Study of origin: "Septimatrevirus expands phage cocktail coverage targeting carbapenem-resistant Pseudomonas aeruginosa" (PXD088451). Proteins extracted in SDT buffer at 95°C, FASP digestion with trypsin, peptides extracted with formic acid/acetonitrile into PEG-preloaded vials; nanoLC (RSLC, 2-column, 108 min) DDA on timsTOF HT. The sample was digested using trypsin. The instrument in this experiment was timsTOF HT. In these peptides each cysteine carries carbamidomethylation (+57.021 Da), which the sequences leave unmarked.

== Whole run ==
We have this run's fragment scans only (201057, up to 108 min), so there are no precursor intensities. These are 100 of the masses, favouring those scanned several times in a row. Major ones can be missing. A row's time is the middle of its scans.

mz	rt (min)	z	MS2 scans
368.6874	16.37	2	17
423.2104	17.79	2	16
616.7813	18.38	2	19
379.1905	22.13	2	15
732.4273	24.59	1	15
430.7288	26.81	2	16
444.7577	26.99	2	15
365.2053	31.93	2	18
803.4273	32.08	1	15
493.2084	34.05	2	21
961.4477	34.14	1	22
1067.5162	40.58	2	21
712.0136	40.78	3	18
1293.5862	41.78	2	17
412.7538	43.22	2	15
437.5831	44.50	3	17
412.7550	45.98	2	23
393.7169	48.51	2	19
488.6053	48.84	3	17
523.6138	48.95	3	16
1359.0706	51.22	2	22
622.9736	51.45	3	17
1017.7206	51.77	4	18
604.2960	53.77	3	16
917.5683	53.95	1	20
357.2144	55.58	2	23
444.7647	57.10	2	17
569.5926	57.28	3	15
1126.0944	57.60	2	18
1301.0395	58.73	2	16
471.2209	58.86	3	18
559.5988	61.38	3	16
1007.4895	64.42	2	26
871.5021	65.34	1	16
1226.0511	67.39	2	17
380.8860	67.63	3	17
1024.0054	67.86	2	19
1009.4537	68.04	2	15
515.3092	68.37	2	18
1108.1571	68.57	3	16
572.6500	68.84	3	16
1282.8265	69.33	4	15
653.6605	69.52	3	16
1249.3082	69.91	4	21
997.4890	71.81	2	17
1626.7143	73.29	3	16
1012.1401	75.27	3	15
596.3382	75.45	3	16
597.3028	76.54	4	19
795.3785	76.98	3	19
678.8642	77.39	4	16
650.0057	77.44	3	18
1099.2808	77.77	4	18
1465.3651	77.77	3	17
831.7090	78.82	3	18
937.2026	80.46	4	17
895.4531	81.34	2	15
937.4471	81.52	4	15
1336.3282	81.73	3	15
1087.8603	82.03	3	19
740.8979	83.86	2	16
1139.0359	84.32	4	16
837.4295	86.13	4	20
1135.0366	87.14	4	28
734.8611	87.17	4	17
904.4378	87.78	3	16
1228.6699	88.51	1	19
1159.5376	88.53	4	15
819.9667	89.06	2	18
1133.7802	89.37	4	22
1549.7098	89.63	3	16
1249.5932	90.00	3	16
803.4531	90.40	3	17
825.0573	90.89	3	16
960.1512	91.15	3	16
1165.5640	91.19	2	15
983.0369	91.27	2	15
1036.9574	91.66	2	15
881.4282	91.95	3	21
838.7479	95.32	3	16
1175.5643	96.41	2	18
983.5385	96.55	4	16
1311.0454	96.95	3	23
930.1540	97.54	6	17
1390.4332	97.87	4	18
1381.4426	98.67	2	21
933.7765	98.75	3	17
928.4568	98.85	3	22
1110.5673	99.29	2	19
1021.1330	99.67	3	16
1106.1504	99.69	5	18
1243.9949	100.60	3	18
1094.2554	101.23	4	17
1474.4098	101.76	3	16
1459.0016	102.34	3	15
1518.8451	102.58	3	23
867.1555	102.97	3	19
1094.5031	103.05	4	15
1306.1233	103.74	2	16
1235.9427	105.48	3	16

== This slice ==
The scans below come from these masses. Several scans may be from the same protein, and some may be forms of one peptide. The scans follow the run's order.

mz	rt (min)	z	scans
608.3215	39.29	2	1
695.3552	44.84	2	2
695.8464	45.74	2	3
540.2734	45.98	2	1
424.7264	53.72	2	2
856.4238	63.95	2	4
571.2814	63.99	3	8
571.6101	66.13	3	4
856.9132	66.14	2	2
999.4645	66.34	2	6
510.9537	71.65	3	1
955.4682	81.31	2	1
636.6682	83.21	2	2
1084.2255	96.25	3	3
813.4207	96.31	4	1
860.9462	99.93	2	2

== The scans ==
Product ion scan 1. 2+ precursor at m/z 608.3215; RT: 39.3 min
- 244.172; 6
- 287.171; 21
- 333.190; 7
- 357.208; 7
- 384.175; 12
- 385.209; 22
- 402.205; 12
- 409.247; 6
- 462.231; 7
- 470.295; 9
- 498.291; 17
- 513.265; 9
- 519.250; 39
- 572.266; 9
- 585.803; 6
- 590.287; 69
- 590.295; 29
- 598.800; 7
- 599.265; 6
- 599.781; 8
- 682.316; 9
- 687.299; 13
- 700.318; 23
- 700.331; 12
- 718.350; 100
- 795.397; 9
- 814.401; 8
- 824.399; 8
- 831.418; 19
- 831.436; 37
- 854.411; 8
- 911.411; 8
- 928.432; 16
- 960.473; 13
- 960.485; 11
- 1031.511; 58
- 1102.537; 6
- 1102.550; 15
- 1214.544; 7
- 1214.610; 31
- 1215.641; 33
Fragment matches: 333.190 is y3 +SAR; 462.231 is y4 +E; 519.250 is y5 +G; 590.287 is y6 +A; 718.350 is y7 +Q; 831.436 is y8 +I; 960.473 is y9 +E; 1031.511 is y10 +A; 1102.550 is y11 +A; 385.209 is b4; 498.291 is b5 +I; 700.331 is y7-H2O; 814.401 is y8-NH3; 470.295 is a5; 1215.641 is parent
Plausible peptides:
#1 LAAEIQAGESAR 99%

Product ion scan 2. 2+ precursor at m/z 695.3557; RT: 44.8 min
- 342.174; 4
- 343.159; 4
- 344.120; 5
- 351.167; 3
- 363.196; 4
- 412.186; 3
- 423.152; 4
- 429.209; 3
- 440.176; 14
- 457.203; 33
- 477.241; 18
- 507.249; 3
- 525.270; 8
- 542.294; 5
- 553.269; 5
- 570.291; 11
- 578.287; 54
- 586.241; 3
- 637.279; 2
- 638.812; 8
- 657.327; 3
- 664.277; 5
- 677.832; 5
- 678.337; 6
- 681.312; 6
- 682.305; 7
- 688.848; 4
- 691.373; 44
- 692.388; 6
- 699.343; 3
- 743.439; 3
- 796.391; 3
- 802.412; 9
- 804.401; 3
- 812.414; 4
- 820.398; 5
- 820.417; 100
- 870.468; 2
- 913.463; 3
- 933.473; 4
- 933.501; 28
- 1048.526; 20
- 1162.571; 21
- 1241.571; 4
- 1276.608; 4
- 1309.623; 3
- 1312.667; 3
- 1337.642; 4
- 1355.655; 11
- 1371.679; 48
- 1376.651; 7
Fragment matches: 363.196 is y3 +STR; 477.241 is y4 +N; 578.287 is y5 +T; 691.373 is y6 +L; 820.417 is y7 +E; 933.501 is y8 +I; 1048.526 is y9 +D; 1162.571 is y10 +N; 1276.608 is y11 +N; 638.812 is y11^2+; 342.174 is b3 +LNN; 457.203 is b4 +D; 570.291 is b5 +I; 812.414 is b7 +EL; 913.463 is b8 +T; 802.412 is y7-H2O; 440.176 is b4-NH3; 553.269 is b5-NH3; 681.312 is b6-H2O; 682.305 is b6-NH3; 429.209 is a4; 542.294 is a5; 343.159 is int NDI; 344.120 is int NND
Plausible peptides:
#1 LNNDIELTNSTR 99%

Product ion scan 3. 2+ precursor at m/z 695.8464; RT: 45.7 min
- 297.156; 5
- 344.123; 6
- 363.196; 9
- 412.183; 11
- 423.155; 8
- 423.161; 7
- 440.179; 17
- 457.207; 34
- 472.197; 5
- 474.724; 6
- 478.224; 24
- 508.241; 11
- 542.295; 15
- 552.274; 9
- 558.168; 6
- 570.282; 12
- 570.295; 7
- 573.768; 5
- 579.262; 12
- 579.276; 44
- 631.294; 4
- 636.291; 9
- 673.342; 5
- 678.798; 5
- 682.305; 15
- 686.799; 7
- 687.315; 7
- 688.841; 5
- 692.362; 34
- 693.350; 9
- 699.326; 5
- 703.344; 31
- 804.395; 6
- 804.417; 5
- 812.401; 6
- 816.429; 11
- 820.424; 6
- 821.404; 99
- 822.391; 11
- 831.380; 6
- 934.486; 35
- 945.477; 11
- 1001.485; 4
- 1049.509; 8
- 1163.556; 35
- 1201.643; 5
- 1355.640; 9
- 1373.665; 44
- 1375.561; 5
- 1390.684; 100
Compared with scan 2, this peptide measures about 0.98 Da heavier. The peaks in common include scan 2's b4, b5, b7 and y3. Shifted by that mass: scan 2's y4 to 478.224, y5 to 579.276, y6 to 692.362, y7 to 821.404, y8 to 934.486.
Fragment matches: 363.196 is y3 +STR; 478.224 is y4 +N[Deamidated]; 579.276 is y5 +T; 692.362 is y6 +L; 821.404 is y7 +E; 934.486 is y8 +I; 1049.509 is y9 +D; 1163.556 is y10 +N; 457.207 is b4; 570.282 is b5 +I; 699.326 is b6 +E; 812.401 is b7 +L; 573.768 is y10-NH3^2+; 440.179 is b4-NH3; 552.274 is b5-H2O; 682.305 is b6-NH3; 542.295 is a5; 1390.684 is parent; 344.123 is int NND
Plausible peptides:
#1 LNNDIELTN[Deamidated]STR 98%

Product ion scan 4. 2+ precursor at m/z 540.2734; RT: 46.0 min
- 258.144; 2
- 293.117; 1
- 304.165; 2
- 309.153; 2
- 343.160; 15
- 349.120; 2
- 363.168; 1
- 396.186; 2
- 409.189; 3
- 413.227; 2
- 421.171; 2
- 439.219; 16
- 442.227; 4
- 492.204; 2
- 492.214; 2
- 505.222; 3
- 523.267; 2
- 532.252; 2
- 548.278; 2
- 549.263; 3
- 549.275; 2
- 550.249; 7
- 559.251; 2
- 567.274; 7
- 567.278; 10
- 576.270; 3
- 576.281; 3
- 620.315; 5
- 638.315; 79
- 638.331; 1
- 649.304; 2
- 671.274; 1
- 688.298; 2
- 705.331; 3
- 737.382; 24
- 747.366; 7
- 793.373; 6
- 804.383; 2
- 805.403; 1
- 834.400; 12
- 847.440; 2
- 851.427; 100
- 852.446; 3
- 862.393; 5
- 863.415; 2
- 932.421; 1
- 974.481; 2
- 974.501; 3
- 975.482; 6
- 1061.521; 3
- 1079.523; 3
Fragment matches: 439.219 is y3 +YEK; 567.278 is y4 +Q; 638.315 is y5 +A; 737.382 is y6 +V; 851.427 is y7 +N; 343.160 is b3 +DIN; 442.227 is b4 +V; 804.383 is b7 +AQY; 258.144 is y2-H2O; 549.263 is y4-H2O; 550.249 is y4-NH3; 834.400 is y7-NH3; 363.168 is int AQY; 421.171 is int QYE
Plausible peptides:
#1 DINVAQYEK 99%

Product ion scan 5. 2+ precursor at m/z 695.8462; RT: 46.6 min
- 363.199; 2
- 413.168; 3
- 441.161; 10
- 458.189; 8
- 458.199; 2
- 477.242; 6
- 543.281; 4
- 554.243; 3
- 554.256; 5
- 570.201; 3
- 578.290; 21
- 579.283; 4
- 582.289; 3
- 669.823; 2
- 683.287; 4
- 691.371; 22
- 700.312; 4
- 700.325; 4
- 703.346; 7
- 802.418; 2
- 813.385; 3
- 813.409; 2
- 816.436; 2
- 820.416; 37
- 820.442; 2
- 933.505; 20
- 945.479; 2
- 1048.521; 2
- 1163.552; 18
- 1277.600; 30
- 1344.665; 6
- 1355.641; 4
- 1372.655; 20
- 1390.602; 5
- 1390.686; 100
Relative to scan 2, the neutral mass is about 0.98 Da heavier. Shared peaks include that scan's y3, y4, y5, y6, y7, y8 and y9. Moved by the same mass: scan 2's b4 to 458.189, b7 to 813.409, y10 to 1163.552, y11 to 1277.600.
Fragment matches: 363.199 is y3 +STR; 477.242 is y4 +N; 578.290 is y5 +T; 691.371 is y6 +L; 820.416 is y7 +E; 933.505 is y8 +I; 1048.521 is y9 +D; 1163.552 is y10 +N[Deamidated]; 582.289 is y10^2+; 1277.600 is y11 +N; 458.189 is b4; 700.312 is b6 +IE; 813.409 is b7 +L; 802.418 is y7-H2O; 441.161 is b4-NH3; 554.243 is b5-NH3; 683.287 is b6-NH3; 1390.686 is parent
Plausible peptides:
#1 LNN[Deamidated]DIELTNSTR 95%

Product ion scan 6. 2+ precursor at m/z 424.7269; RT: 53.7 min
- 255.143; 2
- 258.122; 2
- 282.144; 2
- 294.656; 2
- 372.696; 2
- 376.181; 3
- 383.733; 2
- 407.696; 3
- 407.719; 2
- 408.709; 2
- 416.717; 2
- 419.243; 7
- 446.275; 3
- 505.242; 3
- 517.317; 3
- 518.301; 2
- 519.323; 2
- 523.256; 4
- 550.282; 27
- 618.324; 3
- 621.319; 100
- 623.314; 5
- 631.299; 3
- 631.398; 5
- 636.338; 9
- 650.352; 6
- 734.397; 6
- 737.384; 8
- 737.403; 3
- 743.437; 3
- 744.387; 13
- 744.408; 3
Fragment matches: 419.243 is y3 +FPR; 550.282 is y4 +M; 621.319 is y5 +A; 734.397 is y6 +I; 255.143 is y2-NH3; 282.144 is b3-NH3
Plausible peptides:
#1 NIAMFPR 95%

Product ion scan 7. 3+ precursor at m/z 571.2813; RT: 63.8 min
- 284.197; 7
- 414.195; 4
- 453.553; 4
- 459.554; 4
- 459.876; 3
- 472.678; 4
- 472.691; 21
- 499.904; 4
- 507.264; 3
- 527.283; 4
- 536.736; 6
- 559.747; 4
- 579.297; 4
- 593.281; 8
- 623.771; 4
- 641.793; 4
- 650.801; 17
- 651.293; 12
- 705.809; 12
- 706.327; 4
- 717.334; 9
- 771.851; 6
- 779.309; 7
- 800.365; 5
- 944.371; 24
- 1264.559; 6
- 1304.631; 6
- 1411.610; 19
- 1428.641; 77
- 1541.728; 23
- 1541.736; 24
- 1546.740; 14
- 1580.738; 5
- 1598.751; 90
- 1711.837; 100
Fragment matches: 944.371 is y8; 472.691 is y8^2+; 536.736 is y9^2+ +K; 593.281 is y10^2+ +L; 650.801 is y11^2+ +D; 1428.641 is y12 +Q; 1541.728 is y13 +I; 1598.751 is y14 +G; 284.197 is b3 +LGI; 527.283 is b5 +QD; 1546.740 is b14; 641.793 is y11-H2O^2+; 1411.610 is y12-NH3; 705.809 is y12-H2O^2+; 1580.738 is y14-H2O; 1711.837 is parent
Plausible peptides:
#1 LGIQDLKPDNADHEF 99%

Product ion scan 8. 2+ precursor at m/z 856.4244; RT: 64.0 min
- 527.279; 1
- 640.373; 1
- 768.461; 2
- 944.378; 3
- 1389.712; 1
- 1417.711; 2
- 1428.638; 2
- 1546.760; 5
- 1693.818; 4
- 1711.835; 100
Same neutral mass as scan 7, at another charge and at about the same time. Recurring here: that scan's b5, b14, y8 and y12.
Fragment matches: 944.378 is y8; 1428.638 is y12; 527.279 is b5; 640.373 is b6 +L; 768.461 is b7 +K; 1417.711 is b13; 1546.760 is b14 +E; 1389.712 is a13; 1711.835 is parent
Plausible peptides:
#1 LGIQDLKPDNADHEF 90%

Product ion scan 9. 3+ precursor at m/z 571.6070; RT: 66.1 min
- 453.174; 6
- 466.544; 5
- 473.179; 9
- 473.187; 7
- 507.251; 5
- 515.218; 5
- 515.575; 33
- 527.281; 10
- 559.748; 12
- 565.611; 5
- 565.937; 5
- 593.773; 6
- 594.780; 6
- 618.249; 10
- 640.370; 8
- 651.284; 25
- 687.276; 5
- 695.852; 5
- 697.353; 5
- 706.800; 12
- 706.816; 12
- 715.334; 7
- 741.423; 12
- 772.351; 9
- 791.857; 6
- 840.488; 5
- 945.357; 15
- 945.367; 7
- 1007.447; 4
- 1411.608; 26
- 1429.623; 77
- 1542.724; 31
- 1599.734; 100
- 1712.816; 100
Compared with scan 8, the neutral mass is about 0.96 Da heavier. Shared peaks include scan 8's b5 and b6. Shifted by that mass: that scan's y8 to 945.357, y12 to 1429.623.
Fragment matches: 618.249 is y5; 945.357 is y8 +PDN[Deamidated]; 473.179 is y8^2+; 593.773 is y10^2+ +LK; 651.284 is y11^2+ +D; 1429.623 is y12 +Q; 1542.724 is y13 +I; 1599.734 is y14 +G; 527.281 is b5; 640.370 is b6 +L; 1411.608 is y12-H2O; 706.800 is y12-NH3^2+; 791.857 is y14-NH3^2+; 565.611 is parent-H2O^3+; 565.937 is parent-NH3^3+; 1712.816 is parent; 453.174 is int ADHE
Plausible peptides:
#1 LGIQDLKPDN[Deamidated]ADHEF 95%

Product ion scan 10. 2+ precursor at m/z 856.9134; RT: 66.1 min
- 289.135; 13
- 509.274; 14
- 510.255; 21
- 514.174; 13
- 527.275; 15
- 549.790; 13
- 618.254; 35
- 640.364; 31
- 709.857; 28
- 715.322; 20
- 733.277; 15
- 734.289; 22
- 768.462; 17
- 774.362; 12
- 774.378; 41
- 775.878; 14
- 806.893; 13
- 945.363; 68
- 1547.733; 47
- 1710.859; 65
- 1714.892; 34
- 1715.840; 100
The same neutral mass as scan 9, at another charge and at about the same time. Recurring here: scan 9's b5, b6, y5 and y8.
Fragment matches: 618.254 is y5; 733.277 is y6 +N[Deamidated]; 945.363 is y8 +PD; 715.322 is y12^2+; 527.275 is b5; 640.364 is b6 +L; 768.462 is b7 +K; 709.857 is b13^2+; 1547.733 is b14 +E; 774.378 is b14^2+; 509.274 is b5-H2O; 510.255 is b5-NH3
Plausible peptides:
#1 LGIQDLKPDN[Deamidated]ADHEF 98%

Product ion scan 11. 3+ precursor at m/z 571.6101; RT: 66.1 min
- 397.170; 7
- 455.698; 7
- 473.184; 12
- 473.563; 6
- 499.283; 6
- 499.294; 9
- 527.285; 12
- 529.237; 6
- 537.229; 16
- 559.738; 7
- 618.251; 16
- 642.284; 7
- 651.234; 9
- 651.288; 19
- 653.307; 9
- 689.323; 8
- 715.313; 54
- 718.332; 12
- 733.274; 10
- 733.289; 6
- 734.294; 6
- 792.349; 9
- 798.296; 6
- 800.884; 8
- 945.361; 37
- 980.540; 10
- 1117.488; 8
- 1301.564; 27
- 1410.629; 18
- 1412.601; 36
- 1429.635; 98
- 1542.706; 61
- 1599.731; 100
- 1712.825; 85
The same neutral mass as scan 10, at another charge and at about the same time. Shared peaks include scan 10's b5, y5, y6, y8 and y12^2+.
Fragment matches: 618.251 is y5; 733.274 is y6 +N[Deamidated]; 945.361 is y8 +PD; 473.184 is y8^2+; 537.229 is y9^2+ +K; 1301.564 is y11 +DL; 651.288 is y11^2+; 1429.635 is y12 +Q; 715.313 is y12^2+; 1542.706 is y13 +I; 1599.731 is y14 +G; 527.285 is b5; 980.540 is b9; 642.284 is y11-H2O^2+; 1412.601 is y12-NH3; 651.234 is int PDN[Deamidated]ADH
Plausible peptides:
#1 LGIQDLKPDN[Deamidated]ADHEF 99%

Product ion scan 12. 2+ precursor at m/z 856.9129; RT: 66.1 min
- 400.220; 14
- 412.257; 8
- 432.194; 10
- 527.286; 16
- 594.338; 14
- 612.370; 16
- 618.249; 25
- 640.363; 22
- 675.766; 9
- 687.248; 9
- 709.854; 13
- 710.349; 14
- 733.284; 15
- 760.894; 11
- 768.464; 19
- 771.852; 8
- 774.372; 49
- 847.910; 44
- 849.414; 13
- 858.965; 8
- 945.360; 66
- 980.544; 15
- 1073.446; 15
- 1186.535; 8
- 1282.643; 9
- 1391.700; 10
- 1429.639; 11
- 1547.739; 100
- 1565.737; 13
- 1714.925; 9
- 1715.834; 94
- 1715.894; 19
The same precursor as scan 10 and at about the same time. Shared peaks include that scan's b6, b7, b13^2+, b14, b14^2+, y5, y6 and y8.
Fragment matches: 432.194 is y3 +HEF; 618.249 is y5 +AD; 733.284 is y6 +N[Deamidated]; 945.360 is y8 +PD; 1073.446 is y9 +K; 1186.535 is y10 +L; 1429.639 is y12 +QD; 771.852 is y13^2+ +I; 412.257 is b4; 527.286 is b5 +D; 640.363 is b6 +L; 768.464 is b7 +K; 980.544 is b9 +PD; 709.854 is b13^2+; 1547.739 is b14 +E; 774.372 is b14^2+; 612.370 is a6; 847.910 is parent-H2O^2+
Plausible peptides:
#1 LGIQDLKPDN[Deamidated]ADHEF 98%

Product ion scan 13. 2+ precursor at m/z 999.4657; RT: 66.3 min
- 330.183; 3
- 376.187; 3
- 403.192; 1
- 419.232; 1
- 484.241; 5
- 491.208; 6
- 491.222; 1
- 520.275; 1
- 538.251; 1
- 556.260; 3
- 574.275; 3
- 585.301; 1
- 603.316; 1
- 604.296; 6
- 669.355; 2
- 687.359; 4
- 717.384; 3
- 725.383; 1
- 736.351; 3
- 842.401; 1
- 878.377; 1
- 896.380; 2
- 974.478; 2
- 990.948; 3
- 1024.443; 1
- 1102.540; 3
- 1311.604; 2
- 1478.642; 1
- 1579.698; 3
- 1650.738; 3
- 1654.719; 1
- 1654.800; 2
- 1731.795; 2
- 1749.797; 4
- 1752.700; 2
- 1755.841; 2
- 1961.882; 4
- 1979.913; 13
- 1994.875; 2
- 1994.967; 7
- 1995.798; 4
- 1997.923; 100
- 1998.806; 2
Fragment matches: 376.187 is y4; 491.208 is y5 +D; 604.296 is y6 +L; 717.384 is y7 +L; 974.478 is y9 +EQ; 1102.540 is y11 +GA; 1478.642 is y14 +TDC; 1579.698 is y15 +T; 1650.738 is y16 +A; 1749.797 is y17 +V; 419.232 is b4; 520.275 is b5 +T; 736.351 is b7 +TD; 896.380 is b8 +C; 1024.443 is b10 +GA; 1731.795 is y17-H2O; 330.183 is b3-H2O; 603.316 is b6-H2O; 878.377 is b8-H2O; 990.948 is parent-NH3^2+; 1997.923 is parent
Plausible peptides:
#1 FTVATTDCGAEQLLDGN[Deamidated]GK 95%

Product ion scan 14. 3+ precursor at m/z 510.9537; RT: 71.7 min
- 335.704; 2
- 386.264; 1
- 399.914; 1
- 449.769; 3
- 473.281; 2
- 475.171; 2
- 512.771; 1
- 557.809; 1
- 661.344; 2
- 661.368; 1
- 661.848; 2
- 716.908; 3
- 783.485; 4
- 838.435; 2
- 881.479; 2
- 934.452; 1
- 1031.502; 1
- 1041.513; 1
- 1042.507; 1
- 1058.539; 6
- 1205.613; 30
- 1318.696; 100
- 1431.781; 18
Fragment matches: 335.704 is y5^2+; 783.485 is y6 +I; 1058.539 is y8 +CD; 1205.613 is y9 +F; 1318.696 is y10 +L; 1431.781 is y11 +I; 881.479 is y7-NH3; 1041.513 is y8-NH3; 1042.507 is y8-NH3 isotope
Plausible peptides:
#1 VILFCDIERPLR 99%

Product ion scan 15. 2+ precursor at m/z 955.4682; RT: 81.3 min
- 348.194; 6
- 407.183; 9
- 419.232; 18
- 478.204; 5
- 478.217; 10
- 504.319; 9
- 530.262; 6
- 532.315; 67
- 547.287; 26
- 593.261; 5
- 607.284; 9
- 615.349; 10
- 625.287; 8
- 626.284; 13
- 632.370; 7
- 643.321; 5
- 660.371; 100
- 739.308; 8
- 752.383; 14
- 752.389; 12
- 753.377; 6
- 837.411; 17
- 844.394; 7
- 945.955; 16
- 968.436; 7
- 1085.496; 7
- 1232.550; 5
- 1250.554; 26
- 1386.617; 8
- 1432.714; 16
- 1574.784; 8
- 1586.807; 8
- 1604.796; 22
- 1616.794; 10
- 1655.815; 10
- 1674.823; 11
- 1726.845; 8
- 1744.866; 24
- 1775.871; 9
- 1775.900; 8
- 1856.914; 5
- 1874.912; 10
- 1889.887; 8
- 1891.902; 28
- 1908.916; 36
Fragment matches: 407.183 is y4; 478.217 is y5 +A; 625.287 is y6 +F; 968.436 is y9 +DLD; 1250.554 is y12 +PGQ; 348.194 is b3 +AYI; 419.232 is b4 +A; 532.315 is b5 +L; 660.371 is b6 +Q; 1432.714 is b13; 1604.796 is b15 +AT; 607.284 is y6-H2O; 1232.550 is y12-H2O; 1586.807 is b15-H2O; 1674.823 is b16-NH3; 1744.866 is b17-H2O; 504.319 is a5; 626.284 is int PGQDLD
Plausible peptides:
#1 AYIALQPGQDLDFATSAE 99%

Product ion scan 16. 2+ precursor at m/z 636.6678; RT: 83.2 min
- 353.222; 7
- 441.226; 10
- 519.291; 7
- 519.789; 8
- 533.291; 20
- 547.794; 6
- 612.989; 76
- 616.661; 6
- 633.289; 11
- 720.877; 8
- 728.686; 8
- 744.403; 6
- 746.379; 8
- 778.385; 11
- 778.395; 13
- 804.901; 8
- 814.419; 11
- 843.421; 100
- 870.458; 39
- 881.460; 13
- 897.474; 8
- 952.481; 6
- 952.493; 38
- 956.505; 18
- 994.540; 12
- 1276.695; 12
Fragment matches: none made
Plausible peptides: unassigned

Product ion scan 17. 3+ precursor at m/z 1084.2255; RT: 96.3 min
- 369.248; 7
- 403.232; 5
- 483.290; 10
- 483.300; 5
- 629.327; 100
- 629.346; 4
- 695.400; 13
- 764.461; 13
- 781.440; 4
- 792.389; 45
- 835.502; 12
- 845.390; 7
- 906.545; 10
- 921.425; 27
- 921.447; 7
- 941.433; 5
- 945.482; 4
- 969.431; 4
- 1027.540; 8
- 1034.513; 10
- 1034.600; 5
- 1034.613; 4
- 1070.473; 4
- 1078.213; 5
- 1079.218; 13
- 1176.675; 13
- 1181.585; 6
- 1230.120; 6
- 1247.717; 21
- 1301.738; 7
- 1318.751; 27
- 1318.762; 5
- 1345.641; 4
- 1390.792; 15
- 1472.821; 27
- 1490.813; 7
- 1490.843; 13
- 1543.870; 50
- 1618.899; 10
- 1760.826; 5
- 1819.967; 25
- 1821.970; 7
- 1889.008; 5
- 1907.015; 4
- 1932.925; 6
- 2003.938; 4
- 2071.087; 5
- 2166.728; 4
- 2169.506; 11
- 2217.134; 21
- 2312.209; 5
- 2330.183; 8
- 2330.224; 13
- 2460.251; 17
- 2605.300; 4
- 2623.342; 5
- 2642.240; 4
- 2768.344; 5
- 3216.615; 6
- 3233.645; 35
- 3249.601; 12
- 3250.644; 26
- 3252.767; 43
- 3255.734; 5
Fragment matches: 403.232 is y3 +DIR; 629.327 is y5 +PE; 792.389 is y6 +Y; 921.425 is y7 +E; 1034.513 is y8 +I; 1181.585 is y9 +F; 845.390 is y14^2+; 1760.826 is y15 +A; 1932.925 is y17 +AT; 2003.938 is y18 +A; 2768.344 is y27; 369.248 is b4; 483.290 is b5 +N; 764.461 is b8 +PAL; 835.502 is b9 +A; 906.545 is b10 +A; 1034.600 is b11 +Q; 1176.675 is b13 +AA; 1247.717 is b14 +A; 1318.751 is b15 +A; 1490.843 is b17 +AT; 1618.899 is b19 +AG; 1819.967 is b21 +NS; 1907.015 is b22 +S; 2217.134 is b24 +YF; 2330.224 is b25 +I; 1301.738 is b15-NH3; 1472.821 is b17-H2O; 1543.870 is b18-H2O; 1889.008 is b22-H2O; 2312.209 is b25-H2O; 2605.300 is b27-NH3; 1078.213 is parent-H2O^3+; 3250.644 is parent
Plausible peptides:
#1 LAAINPALAAQAAAAATAGNSSYFIEYPEDIR 65%
#2 LAALNPALAAQAAAAATAGNSSYFIEYPEDIR 30%
Leucine and isoleucine cannot be told apart here.

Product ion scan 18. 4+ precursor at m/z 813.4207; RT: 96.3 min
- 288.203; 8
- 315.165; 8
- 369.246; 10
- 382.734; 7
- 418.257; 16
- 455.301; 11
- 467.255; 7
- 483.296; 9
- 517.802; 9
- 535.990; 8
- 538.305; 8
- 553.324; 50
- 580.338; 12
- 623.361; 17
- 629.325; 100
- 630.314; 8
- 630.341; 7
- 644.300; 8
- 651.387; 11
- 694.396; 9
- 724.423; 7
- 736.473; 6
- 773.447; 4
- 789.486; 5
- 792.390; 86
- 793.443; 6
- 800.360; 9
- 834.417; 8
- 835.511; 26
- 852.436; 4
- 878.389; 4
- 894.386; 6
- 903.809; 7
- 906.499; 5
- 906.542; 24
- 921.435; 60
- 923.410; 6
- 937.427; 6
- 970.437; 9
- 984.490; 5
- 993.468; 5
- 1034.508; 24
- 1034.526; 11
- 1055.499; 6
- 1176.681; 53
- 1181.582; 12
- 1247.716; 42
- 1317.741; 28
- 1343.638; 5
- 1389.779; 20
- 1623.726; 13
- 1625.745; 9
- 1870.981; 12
Fragment matches: 288.203 is y2 +IR; 629.325 is y5 +PED; 315.165 is y5^2+; 792.390 is y6 +Y; 921.435 is y7 +E; 1034.508 is y8 +I; 1181.582 is y9 +F; 369.246 is b4; 483.296 is b5 +N; 580.338 is b6 +P; 651.387 is b7 +A; 835.511 is b9 +LA; 906.542 is b10 +A; 1176.681 is b13 +QAA; 1247.716 is b14 +A; 1389.779 is b16 +AA; 993.468 is y18-H2O^2+; 455.301 is a5
Plausible peptides:
#1 LAAINPALAAQAAAAATAGNSSYFIEYPEDIR 60%
#2 LAALNPALAAQAAAAATAGNSSYFIEYPEDIR 30%
Leucine and isoleucine cannot be told apart here.

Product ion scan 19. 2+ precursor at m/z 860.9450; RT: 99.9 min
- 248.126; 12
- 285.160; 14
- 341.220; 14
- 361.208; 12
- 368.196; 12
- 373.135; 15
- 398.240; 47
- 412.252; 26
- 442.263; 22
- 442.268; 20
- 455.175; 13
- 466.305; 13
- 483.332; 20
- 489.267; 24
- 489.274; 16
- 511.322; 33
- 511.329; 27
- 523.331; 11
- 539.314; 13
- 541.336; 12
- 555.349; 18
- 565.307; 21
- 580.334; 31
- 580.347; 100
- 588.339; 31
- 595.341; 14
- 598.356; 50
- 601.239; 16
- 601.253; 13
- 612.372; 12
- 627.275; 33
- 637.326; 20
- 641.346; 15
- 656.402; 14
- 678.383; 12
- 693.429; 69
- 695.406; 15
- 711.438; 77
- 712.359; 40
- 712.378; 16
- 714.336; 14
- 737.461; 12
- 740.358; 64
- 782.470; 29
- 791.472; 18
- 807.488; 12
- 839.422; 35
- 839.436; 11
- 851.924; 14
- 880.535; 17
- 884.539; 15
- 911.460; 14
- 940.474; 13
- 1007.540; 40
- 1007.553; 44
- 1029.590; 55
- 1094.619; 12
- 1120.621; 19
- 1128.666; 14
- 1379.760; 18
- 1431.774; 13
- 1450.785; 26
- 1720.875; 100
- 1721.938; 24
Fragment matches: 565.307 is y4; 678.383 is y5 +L; 791.472 is y6 +L; 1007.553 is y8 +TD; 1120.621 is y9 +L; 601.253 is b5; 714.336 is b6 +L; 455.175 is b4-H2O; 851.924 is parent-H2O^2+; 1720.875 is parent
Plausible peptides:
#1 LDDEQLTDLLNYLR 90%
Probable co-eluting peptide: IVNAISLPAQSAGNLVAGVTIVQLTQ (3+), giving 361.208 is y3; 398.240 is b4; 489.267 is y4; 511.322 is b5; 598.356 is b6; 711.438 is b7; 1029.590 is y10; 1094.619 is b11; 1128.666 is y11

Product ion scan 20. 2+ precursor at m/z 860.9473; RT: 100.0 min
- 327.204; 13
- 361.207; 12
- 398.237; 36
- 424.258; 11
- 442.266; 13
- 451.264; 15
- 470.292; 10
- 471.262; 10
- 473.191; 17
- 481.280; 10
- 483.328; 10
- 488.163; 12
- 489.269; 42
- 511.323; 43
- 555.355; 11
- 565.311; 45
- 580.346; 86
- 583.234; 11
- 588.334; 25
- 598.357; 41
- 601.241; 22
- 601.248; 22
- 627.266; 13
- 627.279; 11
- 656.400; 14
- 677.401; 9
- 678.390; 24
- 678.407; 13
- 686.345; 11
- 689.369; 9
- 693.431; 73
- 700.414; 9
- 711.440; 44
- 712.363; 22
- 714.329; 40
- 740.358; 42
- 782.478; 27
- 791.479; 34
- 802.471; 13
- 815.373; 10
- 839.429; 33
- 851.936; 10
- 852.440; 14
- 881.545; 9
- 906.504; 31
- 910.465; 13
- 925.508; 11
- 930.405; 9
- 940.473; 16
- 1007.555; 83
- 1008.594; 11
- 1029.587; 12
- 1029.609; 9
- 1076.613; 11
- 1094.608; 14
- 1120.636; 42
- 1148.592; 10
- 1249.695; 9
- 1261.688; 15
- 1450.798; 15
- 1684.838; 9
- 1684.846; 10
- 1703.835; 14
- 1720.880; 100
The same precursor as scan 19 and at about the same time. Recurring here: scan 19's b5, b6, y4, y5, y6, y8 and y9.
Fragment matches: 451.264 is y3 +YLR; 565.311 is y4 +N; 678.390 is y5 +L; 791.479 is y6 +L; 906.504 is y7 +D; 1007.555 is y8 +T; 1120.636 is y9 +L; 689.369 is y11^2+ +EQ; 473.191 is b4; 601.248 is b5 +Q; 714.329 is b6 +L; 815.373 is b7 +T; 930.405 is b8 +D; 583.234 is b5-H2O; 851.936 is parent-H2O^2+; 852.440 is parent-NH3^2+; 1720.880 is parent; 488.163 is int DDEQ
Plausible peptides:
#1 LDDEQLTDLLNYLR 99%
Probable co-eluting peptide: IVNAISLPAQSAGNLVAGVTIVQLTQ (3+), giving 327.204 is b3; 361.207 is y3; 398.237 is b4; 489.269 is y4; 511.323 is b5; 588.334 is y5; 598.357 is b6; 711.440 is b7; 802.471 is y7; 1029.587 is y10

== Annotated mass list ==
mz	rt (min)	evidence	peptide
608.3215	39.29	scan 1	LAAEIQAGESAR
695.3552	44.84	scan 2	LNNDIELTNSTR
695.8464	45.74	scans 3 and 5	LNNDIELTN[Deamidated]STR
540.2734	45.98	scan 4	DINVAQYEK
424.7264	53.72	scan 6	NIAMFPR
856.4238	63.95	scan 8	LGIQDLKPDNADHEF
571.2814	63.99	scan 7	LGIQDLKPDNADHEF
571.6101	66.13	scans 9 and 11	LGIQDLKPDN[Deamidated]ADHEF
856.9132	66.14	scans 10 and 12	LGIQDLKPDN[Deamidated]ADHEF
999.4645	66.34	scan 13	FTVATTDCGAEQLLDGN[Deamidated]GK
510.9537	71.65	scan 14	VILFCDIERPLR
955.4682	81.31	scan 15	AYIALQPGQDLDFATSAE
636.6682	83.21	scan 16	unassigned
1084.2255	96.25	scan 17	LAAINPALAAQAAAAATAGNSSYFIEYPEDIR (I or L uncertain)
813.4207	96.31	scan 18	LAAINPALAAQAAAAATAGNSSYFIEYPEDIR (I or L uncertain)
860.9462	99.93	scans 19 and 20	LDDEQLTDLLNYLR